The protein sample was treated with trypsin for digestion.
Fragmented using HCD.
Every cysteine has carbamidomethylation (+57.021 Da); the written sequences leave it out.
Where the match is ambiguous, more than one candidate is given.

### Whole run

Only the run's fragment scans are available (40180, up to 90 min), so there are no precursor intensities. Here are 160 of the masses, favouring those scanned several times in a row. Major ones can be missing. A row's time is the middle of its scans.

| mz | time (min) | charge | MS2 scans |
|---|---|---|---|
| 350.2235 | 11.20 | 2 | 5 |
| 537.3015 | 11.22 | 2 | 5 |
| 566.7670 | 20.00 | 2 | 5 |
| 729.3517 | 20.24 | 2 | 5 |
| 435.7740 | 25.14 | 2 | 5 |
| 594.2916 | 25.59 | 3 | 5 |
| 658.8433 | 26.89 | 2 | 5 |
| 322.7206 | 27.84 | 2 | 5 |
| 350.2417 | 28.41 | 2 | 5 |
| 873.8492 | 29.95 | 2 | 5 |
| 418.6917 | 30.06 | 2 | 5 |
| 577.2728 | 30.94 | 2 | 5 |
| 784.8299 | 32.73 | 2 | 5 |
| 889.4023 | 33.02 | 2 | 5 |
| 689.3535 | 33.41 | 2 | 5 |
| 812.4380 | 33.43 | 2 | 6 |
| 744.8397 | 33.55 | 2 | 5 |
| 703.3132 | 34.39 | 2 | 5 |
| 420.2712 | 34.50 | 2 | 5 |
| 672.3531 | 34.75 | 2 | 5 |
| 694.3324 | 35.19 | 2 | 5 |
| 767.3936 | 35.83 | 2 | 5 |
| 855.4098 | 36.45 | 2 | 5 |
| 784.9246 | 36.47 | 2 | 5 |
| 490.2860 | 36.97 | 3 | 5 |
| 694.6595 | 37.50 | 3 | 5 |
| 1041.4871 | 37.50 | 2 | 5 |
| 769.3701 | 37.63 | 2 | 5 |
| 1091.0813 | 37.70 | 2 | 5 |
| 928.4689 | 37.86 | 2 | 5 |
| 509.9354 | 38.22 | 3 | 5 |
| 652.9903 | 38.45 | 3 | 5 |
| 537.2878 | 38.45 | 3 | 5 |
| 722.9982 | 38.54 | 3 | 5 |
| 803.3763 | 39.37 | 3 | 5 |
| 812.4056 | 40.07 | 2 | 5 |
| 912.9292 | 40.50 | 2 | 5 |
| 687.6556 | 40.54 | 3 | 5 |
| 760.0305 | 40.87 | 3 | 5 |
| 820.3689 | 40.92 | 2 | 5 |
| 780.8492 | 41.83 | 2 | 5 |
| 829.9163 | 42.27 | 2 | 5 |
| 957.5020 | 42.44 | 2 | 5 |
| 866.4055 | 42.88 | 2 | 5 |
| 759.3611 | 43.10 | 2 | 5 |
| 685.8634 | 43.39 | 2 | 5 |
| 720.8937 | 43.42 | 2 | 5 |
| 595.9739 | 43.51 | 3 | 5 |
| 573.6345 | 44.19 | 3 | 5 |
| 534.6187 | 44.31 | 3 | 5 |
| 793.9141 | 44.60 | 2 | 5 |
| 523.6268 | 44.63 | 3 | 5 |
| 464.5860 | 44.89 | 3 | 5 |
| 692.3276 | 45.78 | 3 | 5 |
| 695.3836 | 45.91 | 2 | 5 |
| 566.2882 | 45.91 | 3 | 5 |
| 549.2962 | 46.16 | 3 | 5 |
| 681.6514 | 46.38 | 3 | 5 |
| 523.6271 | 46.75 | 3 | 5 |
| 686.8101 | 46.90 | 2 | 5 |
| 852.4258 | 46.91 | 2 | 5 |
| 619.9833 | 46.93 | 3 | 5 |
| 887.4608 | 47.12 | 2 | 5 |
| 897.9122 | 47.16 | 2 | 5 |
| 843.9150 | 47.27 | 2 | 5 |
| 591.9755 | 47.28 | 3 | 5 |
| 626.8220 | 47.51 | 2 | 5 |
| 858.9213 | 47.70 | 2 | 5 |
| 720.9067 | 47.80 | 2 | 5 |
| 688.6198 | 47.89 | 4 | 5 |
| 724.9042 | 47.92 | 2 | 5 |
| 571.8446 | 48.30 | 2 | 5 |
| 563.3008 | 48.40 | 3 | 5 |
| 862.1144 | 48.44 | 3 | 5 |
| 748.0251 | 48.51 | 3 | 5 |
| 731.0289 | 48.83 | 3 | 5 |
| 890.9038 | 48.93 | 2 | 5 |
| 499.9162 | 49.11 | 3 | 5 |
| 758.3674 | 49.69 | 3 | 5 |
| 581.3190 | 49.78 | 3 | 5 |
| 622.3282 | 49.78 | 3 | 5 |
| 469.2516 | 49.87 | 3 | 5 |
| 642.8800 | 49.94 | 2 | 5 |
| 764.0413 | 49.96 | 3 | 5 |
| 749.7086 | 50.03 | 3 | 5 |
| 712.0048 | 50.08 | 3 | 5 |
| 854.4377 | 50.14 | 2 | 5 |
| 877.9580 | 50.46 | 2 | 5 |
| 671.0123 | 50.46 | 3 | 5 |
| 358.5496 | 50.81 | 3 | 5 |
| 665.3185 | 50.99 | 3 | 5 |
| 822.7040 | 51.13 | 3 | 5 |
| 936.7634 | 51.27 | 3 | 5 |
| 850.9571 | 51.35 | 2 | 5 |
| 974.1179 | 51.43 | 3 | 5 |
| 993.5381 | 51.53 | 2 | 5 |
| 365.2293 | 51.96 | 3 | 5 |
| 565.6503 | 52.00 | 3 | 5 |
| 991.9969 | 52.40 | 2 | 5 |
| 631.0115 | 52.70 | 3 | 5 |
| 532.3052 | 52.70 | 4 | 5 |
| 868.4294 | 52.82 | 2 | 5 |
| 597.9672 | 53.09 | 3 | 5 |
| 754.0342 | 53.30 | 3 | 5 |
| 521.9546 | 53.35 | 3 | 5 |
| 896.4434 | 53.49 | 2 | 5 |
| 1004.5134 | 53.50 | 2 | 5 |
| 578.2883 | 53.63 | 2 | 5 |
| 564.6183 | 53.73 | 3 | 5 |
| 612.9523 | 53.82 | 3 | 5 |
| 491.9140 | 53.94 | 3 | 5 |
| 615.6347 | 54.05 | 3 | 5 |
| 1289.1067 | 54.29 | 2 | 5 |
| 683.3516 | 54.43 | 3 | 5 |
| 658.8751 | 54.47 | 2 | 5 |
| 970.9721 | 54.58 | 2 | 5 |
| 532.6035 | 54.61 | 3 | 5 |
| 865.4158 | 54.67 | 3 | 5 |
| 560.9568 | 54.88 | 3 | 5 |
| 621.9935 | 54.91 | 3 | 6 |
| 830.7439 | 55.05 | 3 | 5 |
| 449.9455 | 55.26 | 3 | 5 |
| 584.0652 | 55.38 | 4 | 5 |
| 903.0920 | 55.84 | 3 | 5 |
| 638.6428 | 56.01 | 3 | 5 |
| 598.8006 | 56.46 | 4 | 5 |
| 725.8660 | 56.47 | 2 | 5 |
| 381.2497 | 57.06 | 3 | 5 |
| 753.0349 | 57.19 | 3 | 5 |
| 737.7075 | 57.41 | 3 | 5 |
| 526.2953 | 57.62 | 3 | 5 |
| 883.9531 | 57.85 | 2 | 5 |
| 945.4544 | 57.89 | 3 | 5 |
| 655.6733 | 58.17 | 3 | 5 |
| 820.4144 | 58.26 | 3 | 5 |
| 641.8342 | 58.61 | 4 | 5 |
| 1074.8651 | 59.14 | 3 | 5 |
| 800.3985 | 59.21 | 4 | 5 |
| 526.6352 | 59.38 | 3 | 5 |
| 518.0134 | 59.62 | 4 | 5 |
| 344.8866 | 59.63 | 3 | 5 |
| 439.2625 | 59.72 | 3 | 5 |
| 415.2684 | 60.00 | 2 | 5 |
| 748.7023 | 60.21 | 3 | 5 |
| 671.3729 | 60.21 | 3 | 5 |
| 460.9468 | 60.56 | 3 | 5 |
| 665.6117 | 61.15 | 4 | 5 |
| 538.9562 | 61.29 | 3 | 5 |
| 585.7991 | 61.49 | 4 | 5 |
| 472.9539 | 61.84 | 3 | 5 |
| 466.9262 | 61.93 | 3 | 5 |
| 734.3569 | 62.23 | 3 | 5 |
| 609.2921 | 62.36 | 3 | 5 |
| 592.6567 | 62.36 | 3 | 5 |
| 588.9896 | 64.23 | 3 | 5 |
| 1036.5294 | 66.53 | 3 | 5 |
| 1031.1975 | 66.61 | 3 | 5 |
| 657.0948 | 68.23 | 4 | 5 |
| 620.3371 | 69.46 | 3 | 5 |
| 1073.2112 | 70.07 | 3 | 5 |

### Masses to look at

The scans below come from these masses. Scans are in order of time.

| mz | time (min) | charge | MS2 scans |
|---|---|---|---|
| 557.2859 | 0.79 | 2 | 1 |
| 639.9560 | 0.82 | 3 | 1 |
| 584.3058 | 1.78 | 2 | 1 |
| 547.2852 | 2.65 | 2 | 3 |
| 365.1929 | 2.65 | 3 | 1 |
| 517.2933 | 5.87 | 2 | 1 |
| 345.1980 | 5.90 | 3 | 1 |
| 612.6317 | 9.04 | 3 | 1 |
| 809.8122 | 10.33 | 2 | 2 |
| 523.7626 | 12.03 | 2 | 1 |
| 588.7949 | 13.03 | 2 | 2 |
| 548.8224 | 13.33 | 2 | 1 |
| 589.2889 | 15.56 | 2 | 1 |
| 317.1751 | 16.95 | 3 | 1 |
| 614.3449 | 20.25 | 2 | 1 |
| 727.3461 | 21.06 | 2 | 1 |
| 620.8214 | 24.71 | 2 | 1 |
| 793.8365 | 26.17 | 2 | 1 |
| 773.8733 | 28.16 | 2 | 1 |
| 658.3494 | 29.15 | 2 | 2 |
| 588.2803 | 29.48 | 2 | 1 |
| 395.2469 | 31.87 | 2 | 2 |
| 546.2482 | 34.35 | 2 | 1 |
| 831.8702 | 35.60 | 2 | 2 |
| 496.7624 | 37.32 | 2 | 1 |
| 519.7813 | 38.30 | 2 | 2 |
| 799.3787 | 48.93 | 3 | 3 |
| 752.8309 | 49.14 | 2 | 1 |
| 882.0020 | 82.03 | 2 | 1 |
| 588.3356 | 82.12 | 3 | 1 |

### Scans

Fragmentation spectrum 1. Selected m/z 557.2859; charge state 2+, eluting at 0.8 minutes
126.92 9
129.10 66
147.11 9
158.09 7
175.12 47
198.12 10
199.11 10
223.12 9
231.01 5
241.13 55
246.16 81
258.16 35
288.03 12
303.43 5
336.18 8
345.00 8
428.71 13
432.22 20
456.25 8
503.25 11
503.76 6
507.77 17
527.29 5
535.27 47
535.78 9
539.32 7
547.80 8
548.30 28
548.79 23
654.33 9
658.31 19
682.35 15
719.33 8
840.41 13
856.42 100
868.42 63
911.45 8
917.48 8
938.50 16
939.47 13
Fragment ions: y1 +R 175.12 | y2 +A 246.16 | y4 +GE 432.22 | y6 +PE 658.31 | y8 +PT 856.42 | y8^2 428.71 | b2 +TR 258.16 | b6 682.35 | b8 +GE 868.42 | y1-17 158.09 | b2-17 241.13 | int(PT) 199.11
Sequence: TRPTPEGEAR (confidence 85%); or another sequence or form (confidence 15%)

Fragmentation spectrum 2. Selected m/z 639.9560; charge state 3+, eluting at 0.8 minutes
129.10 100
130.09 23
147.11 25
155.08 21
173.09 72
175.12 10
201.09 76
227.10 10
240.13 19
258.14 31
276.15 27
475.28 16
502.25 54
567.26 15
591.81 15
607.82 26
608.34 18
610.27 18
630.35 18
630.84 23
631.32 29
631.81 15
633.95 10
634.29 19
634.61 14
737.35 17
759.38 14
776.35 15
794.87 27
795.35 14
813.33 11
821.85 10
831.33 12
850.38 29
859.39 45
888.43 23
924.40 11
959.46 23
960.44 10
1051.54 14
Fragment ions: y1 +K 147.11 | y2 +E 276.15 | y4 +PE 502.25 | y5 +K 630.35 | y6 +E 759.38 | y7 +E 888.43 | y8 +A 959.46 | y12^2 737.35 | y13^2 +D 794.87 | y14^2 +E 859.39 | b2 +AE 201.09 | b7 831.33 | b14^2 821.85 | y1-18 129.10 | y1-17 130.09 | y2-18 258.14 | y14-18^2 850.38 | b7-18 813.33 | a2 173.09 | parent-18^3 633.95 | parent-17^3 634.29 | int(PE) 227.10
Sequence: AEEDKEEQAEEKPEEK (confidence 99%)

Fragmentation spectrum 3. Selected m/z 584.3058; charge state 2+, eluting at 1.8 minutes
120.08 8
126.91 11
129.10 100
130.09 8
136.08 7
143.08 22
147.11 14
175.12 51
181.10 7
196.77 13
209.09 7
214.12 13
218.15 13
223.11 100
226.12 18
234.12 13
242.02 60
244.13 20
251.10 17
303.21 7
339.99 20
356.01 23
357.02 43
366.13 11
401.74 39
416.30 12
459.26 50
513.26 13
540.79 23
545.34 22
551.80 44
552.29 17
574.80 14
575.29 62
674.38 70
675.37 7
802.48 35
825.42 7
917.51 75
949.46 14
Fragment ions: y1 +R 175.12 | y2 +K 303.21 | y3 +I 416.30 | y4 +E 545.34 | y5 +E 674.38 | y6 +K 802.48 | y6^2 401.74 | y7 +D 917.51 | y7^2 459.26 | y8^2 +Y 540.79 | b2 +SY 251.10 | b3 +D 366.13 | a2 223.11 | int(DK) 244.13 | immonium Y 136.08
Sequence: SYDKEEIKR (confidence 99%)

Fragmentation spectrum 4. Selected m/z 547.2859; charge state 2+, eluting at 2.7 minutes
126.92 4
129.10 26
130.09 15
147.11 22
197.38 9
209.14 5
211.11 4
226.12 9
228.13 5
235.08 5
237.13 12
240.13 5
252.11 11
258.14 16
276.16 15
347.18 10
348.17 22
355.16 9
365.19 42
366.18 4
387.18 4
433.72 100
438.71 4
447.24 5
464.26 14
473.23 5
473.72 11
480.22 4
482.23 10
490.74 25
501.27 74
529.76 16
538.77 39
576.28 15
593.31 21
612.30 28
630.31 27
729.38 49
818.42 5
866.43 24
Fragment ions: y1 +K 147.11 | y2 +E 276.16 | y4 +PQ 501.27 | y5 +E 630.31 | y6 +V 729.38 | y7 +H 866.43 | y7^2 433.72 | y8^2 +N 490.74 | b2 +LN 228.13 | b3 +H 365.19 | b4 +V 464.26 | b5 +E 593.31 | b7 +PQ 818.42 | y1-18 129.10 | y1-17 130.09 | y2-18 258.14 | y3-17 387.18 | y5-18 612.30 | y8-17^2 482.23 | b2-17 211.11 | b3-18 347.18 | b3-17 348.17 | b4-17 447.24 | b5-17 576.28 | parent-17^2 538.77 | int(HV-28) 209.14 | int(PQ) 226.12 | int(HV) 237.13 | int(NH) 252.11 | int(EPQ) 355.16 | int(HVE) 366.18 | int(NHVE) 480.22
Sequence: LNHVEPQEK (confidence 99%)

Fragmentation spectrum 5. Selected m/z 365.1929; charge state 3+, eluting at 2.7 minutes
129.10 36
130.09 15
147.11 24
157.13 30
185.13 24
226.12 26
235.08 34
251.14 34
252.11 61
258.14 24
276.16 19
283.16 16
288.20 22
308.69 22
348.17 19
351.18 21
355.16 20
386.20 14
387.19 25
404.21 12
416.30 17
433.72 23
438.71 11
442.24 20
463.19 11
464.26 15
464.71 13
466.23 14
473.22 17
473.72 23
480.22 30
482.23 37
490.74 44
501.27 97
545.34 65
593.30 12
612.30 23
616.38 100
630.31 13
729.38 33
The same neutral mass as scan 4, in a different charge state and at about the same time. The peaks in common include scan 4's b5, y1, y2, y4, y5, y6, y7^2 and y8^2.
Fragment ions: y1 +K 147.11 | y2 +E 276.16 | y3 +Q 404.21 | y4 +P 501.27 | y4^2 251.14 | y5 +E 630.31 | y6 +V 729.38 | y7^2 +H 433.72 | y8^2 +N 490.74 | b4 464.26 | b5 +E 593.30 | y1-18 129.10 | y1-17 130.09 | y2-18 258.14 | y3-18 386.20 | y3-17 387.19 | y5-18 612.30 | y8-17^2 482.23 | b3-17 348.17 | int(PQ) 226.12 | int(NH) 252.11 | int(NHV) 351.18 | int(EPQ) 355.16 | int(NHVE) 480.22
Sequence: LNHVEPQEK (confidence 99%)

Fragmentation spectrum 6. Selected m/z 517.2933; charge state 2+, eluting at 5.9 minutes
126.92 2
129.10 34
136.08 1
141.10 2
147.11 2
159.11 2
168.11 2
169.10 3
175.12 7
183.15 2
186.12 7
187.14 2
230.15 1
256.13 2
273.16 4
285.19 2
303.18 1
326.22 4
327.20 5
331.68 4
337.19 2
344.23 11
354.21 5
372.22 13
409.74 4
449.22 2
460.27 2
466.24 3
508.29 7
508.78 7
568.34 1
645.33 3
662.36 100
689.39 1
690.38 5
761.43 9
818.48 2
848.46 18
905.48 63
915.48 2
Fragment ions: y1 +R 175.12 | y2 +Q 303.18 | y3 +Y 466.24 | y5 +PV 662.36 | y5^2 331.68 | y6 +V 761.43 | y7 +S 848.46 | y8 +G 905.48 | b2 +KG 186.12 | b3 +S 273.16 | b4 +V 372.22 | b6 +PV 568.34 | y3-17 449.22 | y5-17 645.33 | b2-18 168.11 | b2-17 169.10 | b3-17 256.13 | b4-18 354.21 | a4 344.23 | parent-18^2 508.29 | parent-17^2 508.78 | immonium Y 136.08
Sequence: KGSVPVYQR (confidence 99%)

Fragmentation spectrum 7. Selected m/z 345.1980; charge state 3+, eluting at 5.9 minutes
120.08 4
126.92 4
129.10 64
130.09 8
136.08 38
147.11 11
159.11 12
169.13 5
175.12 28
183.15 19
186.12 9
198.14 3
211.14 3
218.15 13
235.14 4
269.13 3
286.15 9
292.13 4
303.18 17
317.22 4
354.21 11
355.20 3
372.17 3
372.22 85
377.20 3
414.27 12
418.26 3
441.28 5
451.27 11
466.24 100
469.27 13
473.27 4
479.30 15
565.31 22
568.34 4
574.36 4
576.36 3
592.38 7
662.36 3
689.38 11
The same neutral mass as scan 6, at another charge and at about the same time. Shared peaks include scan 6's b2, b4, b6, y1, y2, y3 and y5.
Fragment ions: y1 +R 175.12 | y2 +Q 303.18 | y3 +Y 466.24 | y4 +V 565.31 | y5 +P 662.36 | b2 +KG 186.12 | b4 +SV 372.22 | b5 +P 469.27 | b5^2 235.14 | b6 +V 568.34 | y2-17 286.15 | b4-18 354.21 | b4-17 355.20 | b5-18 451.27 | a5 441.28 | int(YQ) 292.13 | immonium Y 136.08
Sequence: KGSVPVYQR (confidence 99%)
Apparently also in the isolation window: ITKDGVTVAK [z=3] - y1 147.11 | y2 218.15 | y3 317.22 | y4 418.26 | y6 574.36 | y7 689.38

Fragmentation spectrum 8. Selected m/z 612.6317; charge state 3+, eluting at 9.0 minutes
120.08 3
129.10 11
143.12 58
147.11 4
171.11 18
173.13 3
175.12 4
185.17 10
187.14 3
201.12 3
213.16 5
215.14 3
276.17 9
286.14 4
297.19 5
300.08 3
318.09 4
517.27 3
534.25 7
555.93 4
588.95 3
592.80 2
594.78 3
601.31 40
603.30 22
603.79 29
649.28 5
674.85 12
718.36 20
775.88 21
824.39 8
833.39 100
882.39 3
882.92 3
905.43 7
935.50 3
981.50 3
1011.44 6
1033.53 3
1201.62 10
Fragment ions: y1 +R 175.12 | y2 +T 276.17 | y5 +EDE 649.28 | y7 +QK 905.43 | y8 +K 1033.53 | y8^2 517.27 | y10 +PA 1201.62 | y10^2 601.31 | y11^2 +F 674.85 | y12^2 +S 718.36 | y13^2 +D 775.88 | y14^2 +D 833.39 | y14^3 555.93 | y15^2 +V 882.92 | y15^3 588.95 | b2 +AV 171.11 | b3 +D 286.14 | y10-17^2 592.80 | y14-18^2 824.39 | a2 143.12 | int(PAK) 297.19 | int(DDS-18) 300.08 | int(DDS) 318.09 | immonium F 120.08
Sequence: AVDDSFPAKQKEDETR (confidence 98%)

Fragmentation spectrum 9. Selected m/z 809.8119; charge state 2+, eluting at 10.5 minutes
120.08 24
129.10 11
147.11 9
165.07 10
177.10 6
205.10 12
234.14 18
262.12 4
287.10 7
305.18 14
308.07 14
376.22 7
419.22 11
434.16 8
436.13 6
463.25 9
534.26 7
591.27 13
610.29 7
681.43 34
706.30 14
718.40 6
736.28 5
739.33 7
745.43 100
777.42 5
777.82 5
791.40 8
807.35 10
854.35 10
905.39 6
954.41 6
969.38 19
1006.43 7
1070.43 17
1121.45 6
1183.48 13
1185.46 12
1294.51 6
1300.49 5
Fragment ions: y1 +K 147.11 | y2 +S 234.14 | y3 +A 305.18 | y4 +A 376.22 | y5 +S 463.25 | y6 +M(+15.99) 610.29 | y7 +E 739.33 | y8 +D 854.35 | y9 +D 969.38 | y10 +T 1070.43 | y11 +D 1185.46 | y12 +D 1300.49 | y15^2 +GGG 736.28 | b2 +FG 205.10 | b3 +G 262.12 | b5 +GD 434.16 | y1-18 129.10 | y10-64 1006.43 | y11-64 1121.45 | a2 177.10 | int(GGGD) 287.10 | immonium F 120.08
Sequence: FGGGDDTDDEM(+15.99)SAASK (confidence 99%)

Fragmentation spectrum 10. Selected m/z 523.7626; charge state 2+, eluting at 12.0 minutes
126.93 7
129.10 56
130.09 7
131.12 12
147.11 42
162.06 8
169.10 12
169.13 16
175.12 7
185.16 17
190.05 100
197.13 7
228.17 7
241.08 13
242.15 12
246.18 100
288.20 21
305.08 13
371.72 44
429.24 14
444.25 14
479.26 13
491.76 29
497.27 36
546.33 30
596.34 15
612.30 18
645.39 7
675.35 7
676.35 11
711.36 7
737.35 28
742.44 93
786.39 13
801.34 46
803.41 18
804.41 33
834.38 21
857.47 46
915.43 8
Fragment ions: y1 +K 147.11 | y2 +V 246.18 | y5 +GKD 546.33 | y6 +V 645.39 | y7 +P 742.44 | y7^2 371.72 | y8 +D 857.47 | y8^2 429.24 | b1 +(+42.01)-M(+15.99) 190.05 | b2 +D 305.08 | b7 801.34 | y1-18 129.10 | y1-17 130.09 | y2-18 228.17 | b2-64 241.08 | b7-64 737.35 | a1 162.06 | parent-64^2 491.76 | int(PV-28) 169.13 | int(PV) 197.13 | int(PVGKD) 497.27 | int(PVGKDV) 596.34
Sequence: (+42.01)-M(+15.99)DPVGKDVK (confidence 99%)

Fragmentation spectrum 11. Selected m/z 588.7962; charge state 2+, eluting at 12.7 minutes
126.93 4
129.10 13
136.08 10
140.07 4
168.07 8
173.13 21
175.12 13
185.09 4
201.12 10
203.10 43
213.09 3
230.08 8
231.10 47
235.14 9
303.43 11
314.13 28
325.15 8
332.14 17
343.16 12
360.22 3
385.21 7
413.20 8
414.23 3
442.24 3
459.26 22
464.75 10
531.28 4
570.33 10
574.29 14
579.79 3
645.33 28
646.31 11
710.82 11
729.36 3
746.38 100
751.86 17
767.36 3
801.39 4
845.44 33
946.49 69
Fragment ions: y1 +R 175.12 | y4 +NGI 459.26 | y5 +D 574.29 | y6 +A 645.33 | y7 +T 746.38 | y8 +V 845.44 | y9 +T 946.49 | b2 +TE 231.10 | b3 +T 332.14 | y4-17 442.24 | y9-18^2 464.75 | b2-18 213.09 | b3-18 314.13 | b4-18 413.20 | a2 203.10 | parent-18^2 579.79 | int(TV-28) 173.13 | int(TV) 201.12 | int(DN) 230.08
Sequence: TETVTADNGIR (confidence 99%)

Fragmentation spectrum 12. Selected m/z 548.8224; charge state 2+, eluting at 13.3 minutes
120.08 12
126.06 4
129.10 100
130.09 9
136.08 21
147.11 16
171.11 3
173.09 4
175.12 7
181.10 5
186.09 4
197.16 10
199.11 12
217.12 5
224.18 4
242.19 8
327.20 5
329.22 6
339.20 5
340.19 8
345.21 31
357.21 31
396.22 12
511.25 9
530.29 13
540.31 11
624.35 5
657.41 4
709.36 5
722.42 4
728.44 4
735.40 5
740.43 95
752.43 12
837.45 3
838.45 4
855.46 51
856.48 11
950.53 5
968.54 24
Fragment ions: y1 +K 147.11 | y3 +PT 345.21 | y5 +GQ 530.29 | y7 +PL 740.43 | y8 +D 855.46 | y9 +I 968.54 | b2 +KI 242.19 | b3 +D 357.21 | b7 752.43 | b9 +PT 950.53 | y1-18 129.10 | y1-17 130.09 | y3-18 327.20 | y7-18 722.42 | y8-18 837.45 | b2-18 224.18 | b3-18 339.20 | b3-17 340.19 | b7-17 735.40 | a3 329.22 | parent-17^2 540.31 | int(LG) 171.11 | int(PT-18) 181.10 | int(GQ) 186.09 | int(PT) 199.11 | int(PLGQ) 396.22 | y8-18 iso1 838.45
Sequence: KIDPLGQPTK (confidence 99%)

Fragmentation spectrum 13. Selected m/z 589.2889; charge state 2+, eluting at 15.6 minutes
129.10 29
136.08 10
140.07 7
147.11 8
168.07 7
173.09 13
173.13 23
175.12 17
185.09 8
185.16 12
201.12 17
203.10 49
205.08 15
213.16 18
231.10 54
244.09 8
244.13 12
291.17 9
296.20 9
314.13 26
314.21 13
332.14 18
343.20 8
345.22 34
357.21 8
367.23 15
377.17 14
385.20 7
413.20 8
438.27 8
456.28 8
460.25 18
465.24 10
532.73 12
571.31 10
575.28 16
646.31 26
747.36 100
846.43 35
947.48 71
Compared with scan 11, this peptide measures about 0.99 Da heavier. Recurring here: scan 11's b2, b3 and y1. Shifted by that mass: scan 11's y4 to 460.25, y5 to 575.28, y6 to 646.31, y7 to 747.36, y8 to 846.43.
Fragment ions: y1 +R 175.12 | y3 +GI 345.22 | y4 +N(+0.98) 460.25 | y5 +D 575.28 | y6 +A 646.31 | y7 +T 747.36 | y8 +V 846.43 | y9 +T 947.48 | b2 +TE 231.10 | b3 +T 332.14 | y9-18^2 465.24 | b3-18 314.13 | b4-18 413.20 | a2 203.10 | int(TA) 173.09 | int(TV-28) 173.13 | int(TV) 201.12
Sequence: TETVTADN(+0.98)GIR (confidence 99%)

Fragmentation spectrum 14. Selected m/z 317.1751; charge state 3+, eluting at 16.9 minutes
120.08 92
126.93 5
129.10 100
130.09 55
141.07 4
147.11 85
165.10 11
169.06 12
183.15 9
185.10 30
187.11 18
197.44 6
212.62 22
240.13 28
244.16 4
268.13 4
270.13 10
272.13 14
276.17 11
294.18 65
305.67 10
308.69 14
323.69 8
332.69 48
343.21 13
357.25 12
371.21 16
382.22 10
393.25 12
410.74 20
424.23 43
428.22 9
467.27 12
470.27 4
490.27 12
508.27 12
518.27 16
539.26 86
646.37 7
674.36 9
Fragment ions: y1 +K 147.11 | y2 +F 294.18 | y3 +V 393.25 | y4 +D 508.27 | y5^2 +R 332.69 | y6^2 +V 382.22 | y7^2 +G 410.74 | y1-18 129.10 | y1-17 130.09 | y2-18 276.17 | y5-18 646.37 | y5-18^2 323.69 | b2-18 169.06 | b3-18 268.13 | b4-18 424.23 | b4-18^2 212.62 | b5-18 539.26 | b5-18^2 270.13 | int(RD) 272.13 | int(VRD) 371.21 | int(GVRD) 428.22 | int(VRDV) 470.27 | immonium F 120.08
Sequence: EGVRDVFK (confidence 99%)

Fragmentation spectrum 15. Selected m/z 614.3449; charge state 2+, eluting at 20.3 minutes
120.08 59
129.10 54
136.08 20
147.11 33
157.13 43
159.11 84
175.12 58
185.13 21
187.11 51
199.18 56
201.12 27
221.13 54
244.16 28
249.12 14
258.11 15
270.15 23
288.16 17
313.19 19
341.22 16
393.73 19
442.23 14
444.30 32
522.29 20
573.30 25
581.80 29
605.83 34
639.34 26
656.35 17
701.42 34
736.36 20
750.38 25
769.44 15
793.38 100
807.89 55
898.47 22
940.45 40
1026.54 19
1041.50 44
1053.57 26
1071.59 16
Fragment ions: y1 +R 175.12 | y3 +LR 444.30 | y6^2 +LND 393.73 | y8^2 +QE 522.29 | b2 +AL 185.13 | b3 +Q 313.19 | b4 +E 442.23 | b9 1053.57 | y5-17 656.35 | y7-17 898.47 | a2 157.13 | parent-17^2 605.83
Sequence: ALQELNDLRR (confidence 99%)

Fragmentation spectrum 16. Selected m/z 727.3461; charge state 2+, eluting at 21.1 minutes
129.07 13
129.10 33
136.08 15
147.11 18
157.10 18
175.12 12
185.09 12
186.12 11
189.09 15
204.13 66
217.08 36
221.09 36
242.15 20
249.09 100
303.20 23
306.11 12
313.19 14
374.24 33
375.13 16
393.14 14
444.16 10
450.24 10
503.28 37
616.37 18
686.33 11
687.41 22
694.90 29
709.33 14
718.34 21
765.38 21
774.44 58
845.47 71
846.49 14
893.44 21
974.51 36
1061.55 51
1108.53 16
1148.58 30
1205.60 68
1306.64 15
Fragment ions: y1 +K 147.11 | y2 +G 204.13 | y3 +V 303.20 | y4 +A 374.24 | y5 +E 503.28 | y6 +I 616.37 | y7 +A 687.41 | y8 +S 774.44 | y9 +A 845.47 | y10 +E 974.51 | y11 +S 1061.55 | y12 +S 1148.58 | y13 +G 1205.60 | y14 +T 1306.64 | b2 +M(+15.99)T 249.09 | b3 +G 306.11 | b4 +S 393.14 | y1-18 129.10 | y2-18 186.12 | b2-64 185.09 | b4-18 375.13 | a2 221.09 | parent-18^2 718.34 | int(VG) 157.10 | int(SE-28) 189.09 | int(SE) 217.08
Sequence: M(+15.99)TGSSEASAIEAVGK (confidence 99%)

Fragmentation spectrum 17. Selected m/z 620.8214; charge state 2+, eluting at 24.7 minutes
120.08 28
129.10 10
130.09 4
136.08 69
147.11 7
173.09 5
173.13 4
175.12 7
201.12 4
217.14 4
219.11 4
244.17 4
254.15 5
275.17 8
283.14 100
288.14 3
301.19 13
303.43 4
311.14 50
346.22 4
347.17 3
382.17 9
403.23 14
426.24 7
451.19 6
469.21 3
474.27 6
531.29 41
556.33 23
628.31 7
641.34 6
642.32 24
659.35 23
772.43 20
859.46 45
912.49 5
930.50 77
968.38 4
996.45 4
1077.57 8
Fragment ions: y1 +K 147.11 | y3 +GA 275.17 | y5 +GA 403.23 | y6 +A 474.27 | y7 +G 531.29 | y8 +Q 659.35 | y9 +L 772.43 | y10 +S 859.46 | y11 +A 930.50 | y12 +F 1077.57 | b2 +YF 311.14 | b3 +A 382.17 | b4 +S 469.21 | y1-18 129.10 | y1-17 130.09 | y2-17 201.12 | y8-17 642.32 | y11-18 912.49 | b4-18 451.19 | a2 283.14 | int(FA) 219.11 | immonium F 120.08 | immonium Y 136.08
Sequence: YFASLQGAGAGAK (confidence 99%)

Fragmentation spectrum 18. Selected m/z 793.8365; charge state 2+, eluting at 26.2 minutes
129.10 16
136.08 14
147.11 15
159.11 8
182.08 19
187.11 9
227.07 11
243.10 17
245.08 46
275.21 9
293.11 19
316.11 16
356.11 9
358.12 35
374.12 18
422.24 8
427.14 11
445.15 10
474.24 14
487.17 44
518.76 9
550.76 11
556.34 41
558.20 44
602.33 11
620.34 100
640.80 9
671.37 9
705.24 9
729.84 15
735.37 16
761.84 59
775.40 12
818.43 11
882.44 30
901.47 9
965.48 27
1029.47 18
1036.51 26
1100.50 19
Fragment ions: y1 +K 147.11 | y2 +K 275.21 | y3 +M(+15.99) 422.24 | y5 +PT 620.34 | y6 +D 735.37 | y7 +F 882.44 | y8 +M(+15.99) 1029.47 | y9 +A 1100.50 | y9^2 550.76 | b2 +(+42.01)-AE 243.10 | b3 +D 358.12 | b4 +E 487.17 | b5 +A 558.20 | b6 +M(+15.99) 705.24 | y1-18 129.10 | y5-64 556.34 | y5-18 602.33 | y6-64 671.37 | y8-64 965.48 | y9-64 1036.51 | y9-64^2 518.76 | parent-64^2 761.84 | int(ED-18) 227.07 | int(ED) 245.08 | int(DEA) 316.11 | int(EDE-18) 356.11 | int(EDE) 374.12 | int(EDEA) 445.15 | int(PTM(+15.99)K) 474.24
Sequence: (+42.01)-AEDEAM(+15.99)FDPTM(+15.99)KK (confidence 99%)

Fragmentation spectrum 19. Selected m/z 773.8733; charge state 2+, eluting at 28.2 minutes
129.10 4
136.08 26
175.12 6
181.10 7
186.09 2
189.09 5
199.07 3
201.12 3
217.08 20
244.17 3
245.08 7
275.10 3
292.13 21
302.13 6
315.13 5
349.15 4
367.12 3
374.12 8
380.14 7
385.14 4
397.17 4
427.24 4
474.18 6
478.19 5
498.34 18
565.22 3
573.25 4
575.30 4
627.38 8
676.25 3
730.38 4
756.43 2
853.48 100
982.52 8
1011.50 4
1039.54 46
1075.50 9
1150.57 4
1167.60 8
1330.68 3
Fragment ions: y1 +R 175.12 | y4 +PII 498.34 | y5 +E 627.38 | y6 +E 756.43 | y7 +P 853.48 | y7^2 427.24 | y8 +E 982.52 | y9 +G 1039.54 | y10 +Q 1167.60 | b2 +SE 217.08 | b3 +Y 380.14 | b5 +QG 565.22 | y10-17 1150.57 | y10-18^2 575.30 | b2-18 199.07 | b6-18 676.25 | a2 189.09 | int(QG) 186.09 | int(YQ) 292.13 | int(QGE) 315.13 | int(YQG) 349.15 | int(EYQG) 478.19 | immonium Y 136.08
Sequence: SEYQGEPEEPIIR (confidence 99%)

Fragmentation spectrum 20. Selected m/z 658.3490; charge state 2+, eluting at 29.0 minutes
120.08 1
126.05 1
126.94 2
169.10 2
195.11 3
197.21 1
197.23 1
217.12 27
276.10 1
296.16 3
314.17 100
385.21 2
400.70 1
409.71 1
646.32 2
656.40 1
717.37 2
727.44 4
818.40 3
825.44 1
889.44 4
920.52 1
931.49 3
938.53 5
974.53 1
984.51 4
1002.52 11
Fragment ions: y2 +PT 217.12 | y3 +P 314.17 | y4 +A 385.21 | b2 +M(+15.99)Q 276.10 | b5 +KEI 646.32 | b7 +TA 818.40 | b7^2 409.71 | b8 +L 931.49 | b9 +A 1002.52 | y3-18 296.16 | b7-18^2 400.70 | b9-64 938.53 | b9-18 984.51 | a9 974.53 | int(AP) 169.10 | int(PP) 195.11
Sequence: M(+15.99)QKEITALAPPT (confidence 99%)

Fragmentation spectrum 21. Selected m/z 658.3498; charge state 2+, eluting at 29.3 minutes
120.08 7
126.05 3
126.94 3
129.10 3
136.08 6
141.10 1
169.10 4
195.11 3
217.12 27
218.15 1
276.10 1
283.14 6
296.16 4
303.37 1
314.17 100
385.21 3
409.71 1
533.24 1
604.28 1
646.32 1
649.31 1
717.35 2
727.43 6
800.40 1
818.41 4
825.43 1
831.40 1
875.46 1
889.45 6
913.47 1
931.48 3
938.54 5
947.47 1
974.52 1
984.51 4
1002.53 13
The same precursor as scan 20 and at about the same time. The peaks in common include that scan's b2, b5, b7, b7^2, b9, y2, y3 and y4.
Fragment ions: y2 +PT 217.12 | y3 +P 314.17 | y4 +A 385.21 | b2 +M(+15.99)Q 276.10 | b4 +KE 533.24 | b5 +I 646.32 | b7 +TA 818.41 | b7^2 409.71 | b9 +LA 1002.53 | y3-18 296.16 | b7-18 800.40 | b9-18 984.51 | a9 974.52 | int(AP-28) 141.10 | int(AP) 169.10 | int(PP) 195.11
Sequence: M(+15.99)QKEITALAPPT (confidence 99%)

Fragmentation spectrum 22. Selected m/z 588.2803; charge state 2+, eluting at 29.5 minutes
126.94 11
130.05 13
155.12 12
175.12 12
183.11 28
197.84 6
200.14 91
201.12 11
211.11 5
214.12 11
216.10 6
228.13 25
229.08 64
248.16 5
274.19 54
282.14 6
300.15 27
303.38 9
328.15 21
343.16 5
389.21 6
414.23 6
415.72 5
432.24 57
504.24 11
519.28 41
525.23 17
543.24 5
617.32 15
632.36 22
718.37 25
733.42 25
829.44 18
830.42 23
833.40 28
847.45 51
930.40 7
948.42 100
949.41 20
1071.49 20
Fragment ions: y1 +R 175.12 | y2 +V 274.19 | y3 +D 389.21 | y4 +D 504.24 | y5 +I 617.32 | y6 +T 718.37 | y7 +D 833.40 | y8 +D 948.42 | b2 +NL 228.13 | b3 +D 343.16 | y8-18 930.40 | b2-17 211.11 | a2 200.14
Sequence: NLDDTIDDVR (confidence 99%)

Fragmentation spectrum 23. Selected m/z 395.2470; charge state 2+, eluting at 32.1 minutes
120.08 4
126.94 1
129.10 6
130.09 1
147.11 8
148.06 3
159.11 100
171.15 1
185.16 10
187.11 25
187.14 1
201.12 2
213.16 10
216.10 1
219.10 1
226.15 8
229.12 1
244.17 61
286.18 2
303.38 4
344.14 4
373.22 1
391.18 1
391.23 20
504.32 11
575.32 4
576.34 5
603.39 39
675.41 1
Fragment ions: y1 +K 147.11 | y2 +P 244.17 | y3 +F 391.23 | y4 +I 504.32 | y5 +V 603.39 | b2 +SV 187.11 | b3 +V 286.18 | y1-18 129.10 | y1-17 130.09 | y2-18 226.15 | y3-18 373.22 | a2 159.11 | int(VI-28) 185.16 | int(VI) 213.16 | immonium F 120.08
Sequence: SVVIFPK (confidence 40%); or SVVLFPK (confidence 40%); or another sequence or form (confidence 20%)

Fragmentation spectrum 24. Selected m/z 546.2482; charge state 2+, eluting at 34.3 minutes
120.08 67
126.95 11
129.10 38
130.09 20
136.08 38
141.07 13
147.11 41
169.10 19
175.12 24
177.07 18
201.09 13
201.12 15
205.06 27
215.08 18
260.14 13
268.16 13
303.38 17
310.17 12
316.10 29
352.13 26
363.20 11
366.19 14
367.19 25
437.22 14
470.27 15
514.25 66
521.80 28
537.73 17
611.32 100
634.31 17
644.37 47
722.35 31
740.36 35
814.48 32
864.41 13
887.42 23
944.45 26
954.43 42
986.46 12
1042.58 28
Fragment ions: y1 +K 147.11 | y2 +Y 310.17 | y3 +G 367.19 | y5 +PF 611.32 | y6 +E 740.36 | y7 +F 887.42 | y8 +G 944.45 | b2 +M(+15.99)G 205.06 | b3 +F 352.13 | y1-18 129.10 | y1-17 130.09 | y6-18 722.35 | b2-64 141.07 | a2 177.07 | parent-64^2 514.25 | parent-17^2 537.73 | immonium F 120.08 | immonium Y 136.08
Sequence: M(+15.99)GFEPFGYK (confidence 99%)

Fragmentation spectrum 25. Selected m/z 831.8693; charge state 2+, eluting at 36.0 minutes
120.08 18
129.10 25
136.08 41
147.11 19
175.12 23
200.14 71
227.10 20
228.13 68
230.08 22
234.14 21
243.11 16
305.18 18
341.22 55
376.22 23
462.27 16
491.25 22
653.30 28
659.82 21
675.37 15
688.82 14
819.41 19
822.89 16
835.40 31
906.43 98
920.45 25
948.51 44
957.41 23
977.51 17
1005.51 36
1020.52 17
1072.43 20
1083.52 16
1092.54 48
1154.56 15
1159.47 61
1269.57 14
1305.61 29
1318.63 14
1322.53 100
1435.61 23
Fragment ions: y1 +K 147.11 | y2 +S 234.14 | y3 +A 305.18 | y4 +A 376.22 | y5 +D 491.25 | y7 +AL 675.37 | y8 +C 835.40 | y9 +A 906.43 | y10 +V 1005.51 | y11 +S 1092.54 | y13 +PE 1318.63 | y13^2 659.82 | y1-18 129.10 | int(GGD) 230.08
Sequence: GGGDGPESVACALDAASK isolated at M+1 (confidence 90%)

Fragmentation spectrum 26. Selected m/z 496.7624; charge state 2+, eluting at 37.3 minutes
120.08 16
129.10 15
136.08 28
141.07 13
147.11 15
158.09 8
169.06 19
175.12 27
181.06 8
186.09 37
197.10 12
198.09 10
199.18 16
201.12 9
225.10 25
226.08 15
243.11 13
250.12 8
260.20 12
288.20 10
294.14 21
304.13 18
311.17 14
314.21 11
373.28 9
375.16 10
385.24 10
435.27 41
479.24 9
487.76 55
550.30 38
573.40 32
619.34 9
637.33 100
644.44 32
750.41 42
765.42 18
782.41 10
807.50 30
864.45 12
Fragment ions: y1 +R 175.12 | y2 +L 288.20 | y3 +F 435.27 | y4 +D 550.30 | y5 +S 637.33 | y6 +I 750.41 | y7 +N 864.45 | b2 +QN 243.11 | y1-17 158.09 | b2-18 225.10 | b2-17 226.08 | parent-18^2 487.76 | int(IS) 201.12 | immonium F 120.08
Sequence: QNISDFLR (confidence 99%)
Apparently also in the isolation window: ANYASILIK [z=2] - y1 147.11 | b2 186.09 | y2 260.20 | y3 373.28 | y5 573.40 | y6 644.44 | y7 807.50

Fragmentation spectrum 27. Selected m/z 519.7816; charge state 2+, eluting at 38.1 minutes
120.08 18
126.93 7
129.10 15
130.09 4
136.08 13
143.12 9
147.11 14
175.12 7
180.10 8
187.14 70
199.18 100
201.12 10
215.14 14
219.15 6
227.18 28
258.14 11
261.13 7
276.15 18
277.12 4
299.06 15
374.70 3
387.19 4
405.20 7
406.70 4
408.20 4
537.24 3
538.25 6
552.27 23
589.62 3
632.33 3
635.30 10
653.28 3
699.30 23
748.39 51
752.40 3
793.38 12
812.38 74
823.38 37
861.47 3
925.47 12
Fragment ions: y1 +K 147.11 | y2 +E 276.15 | y3 +E 405.20 | y4 +F 552.27 | y5 +M(+15.99) 699.30 | y6 +L 812.38 | y6^2 406.70 | y7 +I 925.47 | b2 +LI 227.18 | y1-18 129.10 | y1-17 130.09 | y2-18 258.14 | y3-18 387.19 | y5-64 635.30 | y6-64 748.39 | y6-64^2 374.70 | y7-64 861.47 | a2 199.18 | int(LM(+15.99)) 261.13 | int(FE) 277.12 | int(LM(+15.99)F) 408.20 | int(LM(+15.99)FE) 537.24 | immonium F 120.08
Sequence: LILM(+15.99)FEEK (confidence 99%)

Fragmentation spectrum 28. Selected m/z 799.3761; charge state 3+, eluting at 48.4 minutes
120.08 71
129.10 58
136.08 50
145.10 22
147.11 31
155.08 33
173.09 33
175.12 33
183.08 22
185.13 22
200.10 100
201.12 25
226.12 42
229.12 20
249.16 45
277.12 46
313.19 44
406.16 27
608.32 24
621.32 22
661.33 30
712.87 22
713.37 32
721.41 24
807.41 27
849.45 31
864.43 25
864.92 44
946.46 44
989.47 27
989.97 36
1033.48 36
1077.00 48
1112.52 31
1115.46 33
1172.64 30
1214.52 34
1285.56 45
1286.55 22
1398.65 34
Fragment ions: y1 +R 175.12 | y5 621.32 | y12^2 712.87 | y15^2 +DST 864.43 | y17^2 +SY 989.47 | b2 +AT 173.09 | b2-18 155.08 | b3-18 226.12 | a2 145.10 | immonium Y 136.08 | y12^2 iso1 713.37 | y15^2 iso1 864.92 | y17^2 iso1 989.97
Sequence: ATASSSYDSTPDHLIIDKACSR isolated at M+1 (confidence 90%)

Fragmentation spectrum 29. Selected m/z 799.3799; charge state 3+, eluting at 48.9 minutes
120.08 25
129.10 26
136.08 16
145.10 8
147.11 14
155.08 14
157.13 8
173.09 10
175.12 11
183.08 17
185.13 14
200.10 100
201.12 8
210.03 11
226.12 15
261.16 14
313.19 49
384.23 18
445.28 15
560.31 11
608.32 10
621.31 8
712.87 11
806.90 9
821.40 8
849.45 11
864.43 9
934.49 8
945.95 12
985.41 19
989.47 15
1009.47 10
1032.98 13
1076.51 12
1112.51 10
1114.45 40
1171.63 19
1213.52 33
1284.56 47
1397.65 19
Fragment ions: y1 +R 175.12 | y5 621.31 | y12^2 712.87 | y14^2 +ST 806.90 | y15^2 +D 864.43 | y16^2 +Y 945.95 | y17^2 +S 989.47 | y18^2 +S 1032.98 | b2 +AT 173.09 | b2-18 155.08 | b3-18 226.12 | b16-18^2 821.40 | a2 145.10 | immonium Y 136.08
Sequence: ATASSSYDSTPDHLIIDKACSR isolated at M+1 (confidence 90%)

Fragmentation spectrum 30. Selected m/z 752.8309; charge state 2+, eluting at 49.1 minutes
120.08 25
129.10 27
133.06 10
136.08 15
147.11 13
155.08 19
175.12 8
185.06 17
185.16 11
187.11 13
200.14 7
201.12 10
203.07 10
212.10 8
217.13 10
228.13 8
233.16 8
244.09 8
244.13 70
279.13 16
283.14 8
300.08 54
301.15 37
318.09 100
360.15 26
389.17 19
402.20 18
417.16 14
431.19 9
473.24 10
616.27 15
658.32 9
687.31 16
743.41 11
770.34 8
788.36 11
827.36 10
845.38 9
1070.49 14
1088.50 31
Fragment ions: y3 +PGA 244.13 | y4 +G 301.15 | y5 +T 402.20 | y6 +A 473.24 | y8 +GQ 658.32 | y12 1088.50 | b2 +DS 203.07 | b3 +D 318.09 | b4 +V 417.16 | y4-18 283.14 | y12-18 1070.49 | b2-18 185.06 | b3-18 300.08 | a4 389.17 | int(GP) 155.08 | int(GPG) 212.10 | int(DAG) 244.09 | int(PFD) 360.15 | int(PFDA) 431.19 | int(PFDAGQ) 616.27 | immonium F 120.08
Sequence: DSDVPFDAGQATGPGA (confidence 99%)

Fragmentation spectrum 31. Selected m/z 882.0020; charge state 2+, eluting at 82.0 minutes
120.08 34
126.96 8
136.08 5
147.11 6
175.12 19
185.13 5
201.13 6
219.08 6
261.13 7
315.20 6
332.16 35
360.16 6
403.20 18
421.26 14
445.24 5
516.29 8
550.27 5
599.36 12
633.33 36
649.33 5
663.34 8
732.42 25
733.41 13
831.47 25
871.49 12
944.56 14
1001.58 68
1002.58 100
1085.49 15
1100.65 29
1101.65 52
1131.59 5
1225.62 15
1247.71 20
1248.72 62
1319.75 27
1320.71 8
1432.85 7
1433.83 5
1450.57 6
Fragment ions: y1 +R 175.12 | y3 +FV 421.26 | y5 +PD 633.33 | y6 +V 732.42 | y7 +V 831.47 | y8 +L 944.56 | y9 +G 1001.58 | y10 +V 1100.65 | y11 +F 1247.71 | b2 +IA 185.13 | b3 +M(+15.99) 332.16 | b4 +L 445.24 | b5 +A 516.29 | b6 +F 663.34 | b6-64 599.36 | int(AM(+15.99)) 219.08 | int(M(+15.99)L) 261.13 | int(PDF) 360.16 | int(AM(+15.99)LA) 403.20 | immonium F 120.08
Sequence: IAM(+15.99)LAFVGLVVPDFVR (confidence 99%)

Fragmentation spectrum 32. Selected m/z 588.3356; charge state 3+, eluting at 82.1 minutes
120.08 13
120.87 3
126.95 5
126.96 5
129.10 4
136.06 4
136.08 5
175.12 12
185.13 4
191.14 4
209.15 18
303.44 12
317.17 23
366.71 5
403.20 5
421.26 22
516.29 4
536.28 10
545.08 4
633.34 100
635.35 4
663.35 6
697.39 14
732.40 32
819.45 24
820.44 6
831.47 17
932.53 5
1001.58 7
The same neutral mass as scan 31, at another charge and at about the same time. Recurring here: that scan's b2, b6, y1, y3, y5, y6, y7 and y9.
Fragment ions: y1 +R 175.12 | y3 +FV 421.26 | y4 +D 536.28 | y5 +P 633.34 | y5^2 317.17 | y6 +V 732.40 | y6^2 366.71 | y7 +V 831.47 | y9 +GL 1001.58 | b2 +IA 185.13 | b6 663.35 | b8 +VG 819.45 | b9 +L 932.53 | int(AM(+15.99)LA) 403.20 | immonium F 120.08
Sequence: IAM(+15.99)LAFVGLVVPDFVR (confidence 99%)

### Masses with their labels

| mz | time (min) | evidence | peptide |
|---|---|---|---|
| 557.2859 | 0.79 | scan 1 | TRPTPEGEAR |
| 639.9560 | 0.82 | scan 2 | AEEDKEEQAEEKPEEK |
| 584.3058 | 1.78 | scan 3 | SYDKEEIKR |
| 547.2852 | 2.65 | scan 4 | LNHVEPQEK |
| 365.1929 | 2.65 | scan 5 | LNHVEPQEK |
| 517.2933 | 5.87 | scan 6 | KGSVPVYQR |
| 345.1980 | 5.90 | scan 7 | KGSVPVYQR |
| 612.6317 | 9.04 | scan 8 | AVDDSFPAKQKEDETR |
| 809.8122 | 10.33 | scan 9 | FGGGDDTDDEM(+15.99)SAASK |
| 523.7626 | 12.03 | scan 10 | (+42.01)-M(+15.99)DPVGKDVK |
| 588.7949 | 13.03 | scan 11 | TETVTADNGIR |
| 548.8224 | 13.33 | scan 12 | KIDPLGQPTK |
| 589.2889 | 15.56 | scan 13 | TETVTADN(+0.98)GIR |
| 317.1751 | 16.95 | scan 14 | EGVRDVFK |
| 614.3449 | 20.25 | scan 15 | ALQELNDLRR |
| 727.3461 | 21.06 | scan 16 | M(+15.99)TGSSEASAIEAVGK |
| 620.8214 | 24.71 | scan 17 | YFASLQGAGAGAK |
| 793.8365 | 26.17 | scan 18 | (+42.01)-AEDEAM(+15.99)FDPTM(+15.99)KK |
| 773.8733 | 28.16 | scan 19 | SEYQGEPEEPIIR |
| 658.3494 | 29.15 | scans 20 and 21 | M(+15.99)QKEITALAPPT |
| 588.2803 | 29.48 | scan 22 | NLDDTIDDVR |
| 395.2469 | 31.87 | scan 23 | SVVIFPK (only a guess) |
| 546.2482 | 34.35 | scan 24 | M(+15.99)GFEPFGYK |
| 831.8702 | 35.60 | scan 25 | GGGDGPESVACALDAASK isolated at M+1 |
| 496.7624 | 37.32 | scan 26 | QNISDFLR |
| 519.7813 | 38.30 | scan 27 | LILM(+15.99)FEEK |
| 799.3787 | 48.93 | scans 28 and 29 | ATASSSYDSTPDHLIIDKACSR isolated at M+1 |
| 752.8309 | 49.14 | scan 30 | DSDVPFDAGQATGPGA |
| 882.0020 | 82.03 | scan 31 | IAM(+15.99)LAFVGLVVPDFVR |
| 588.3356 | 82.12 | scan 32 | IAM(+15.99)LAFVGLVVPDFVR |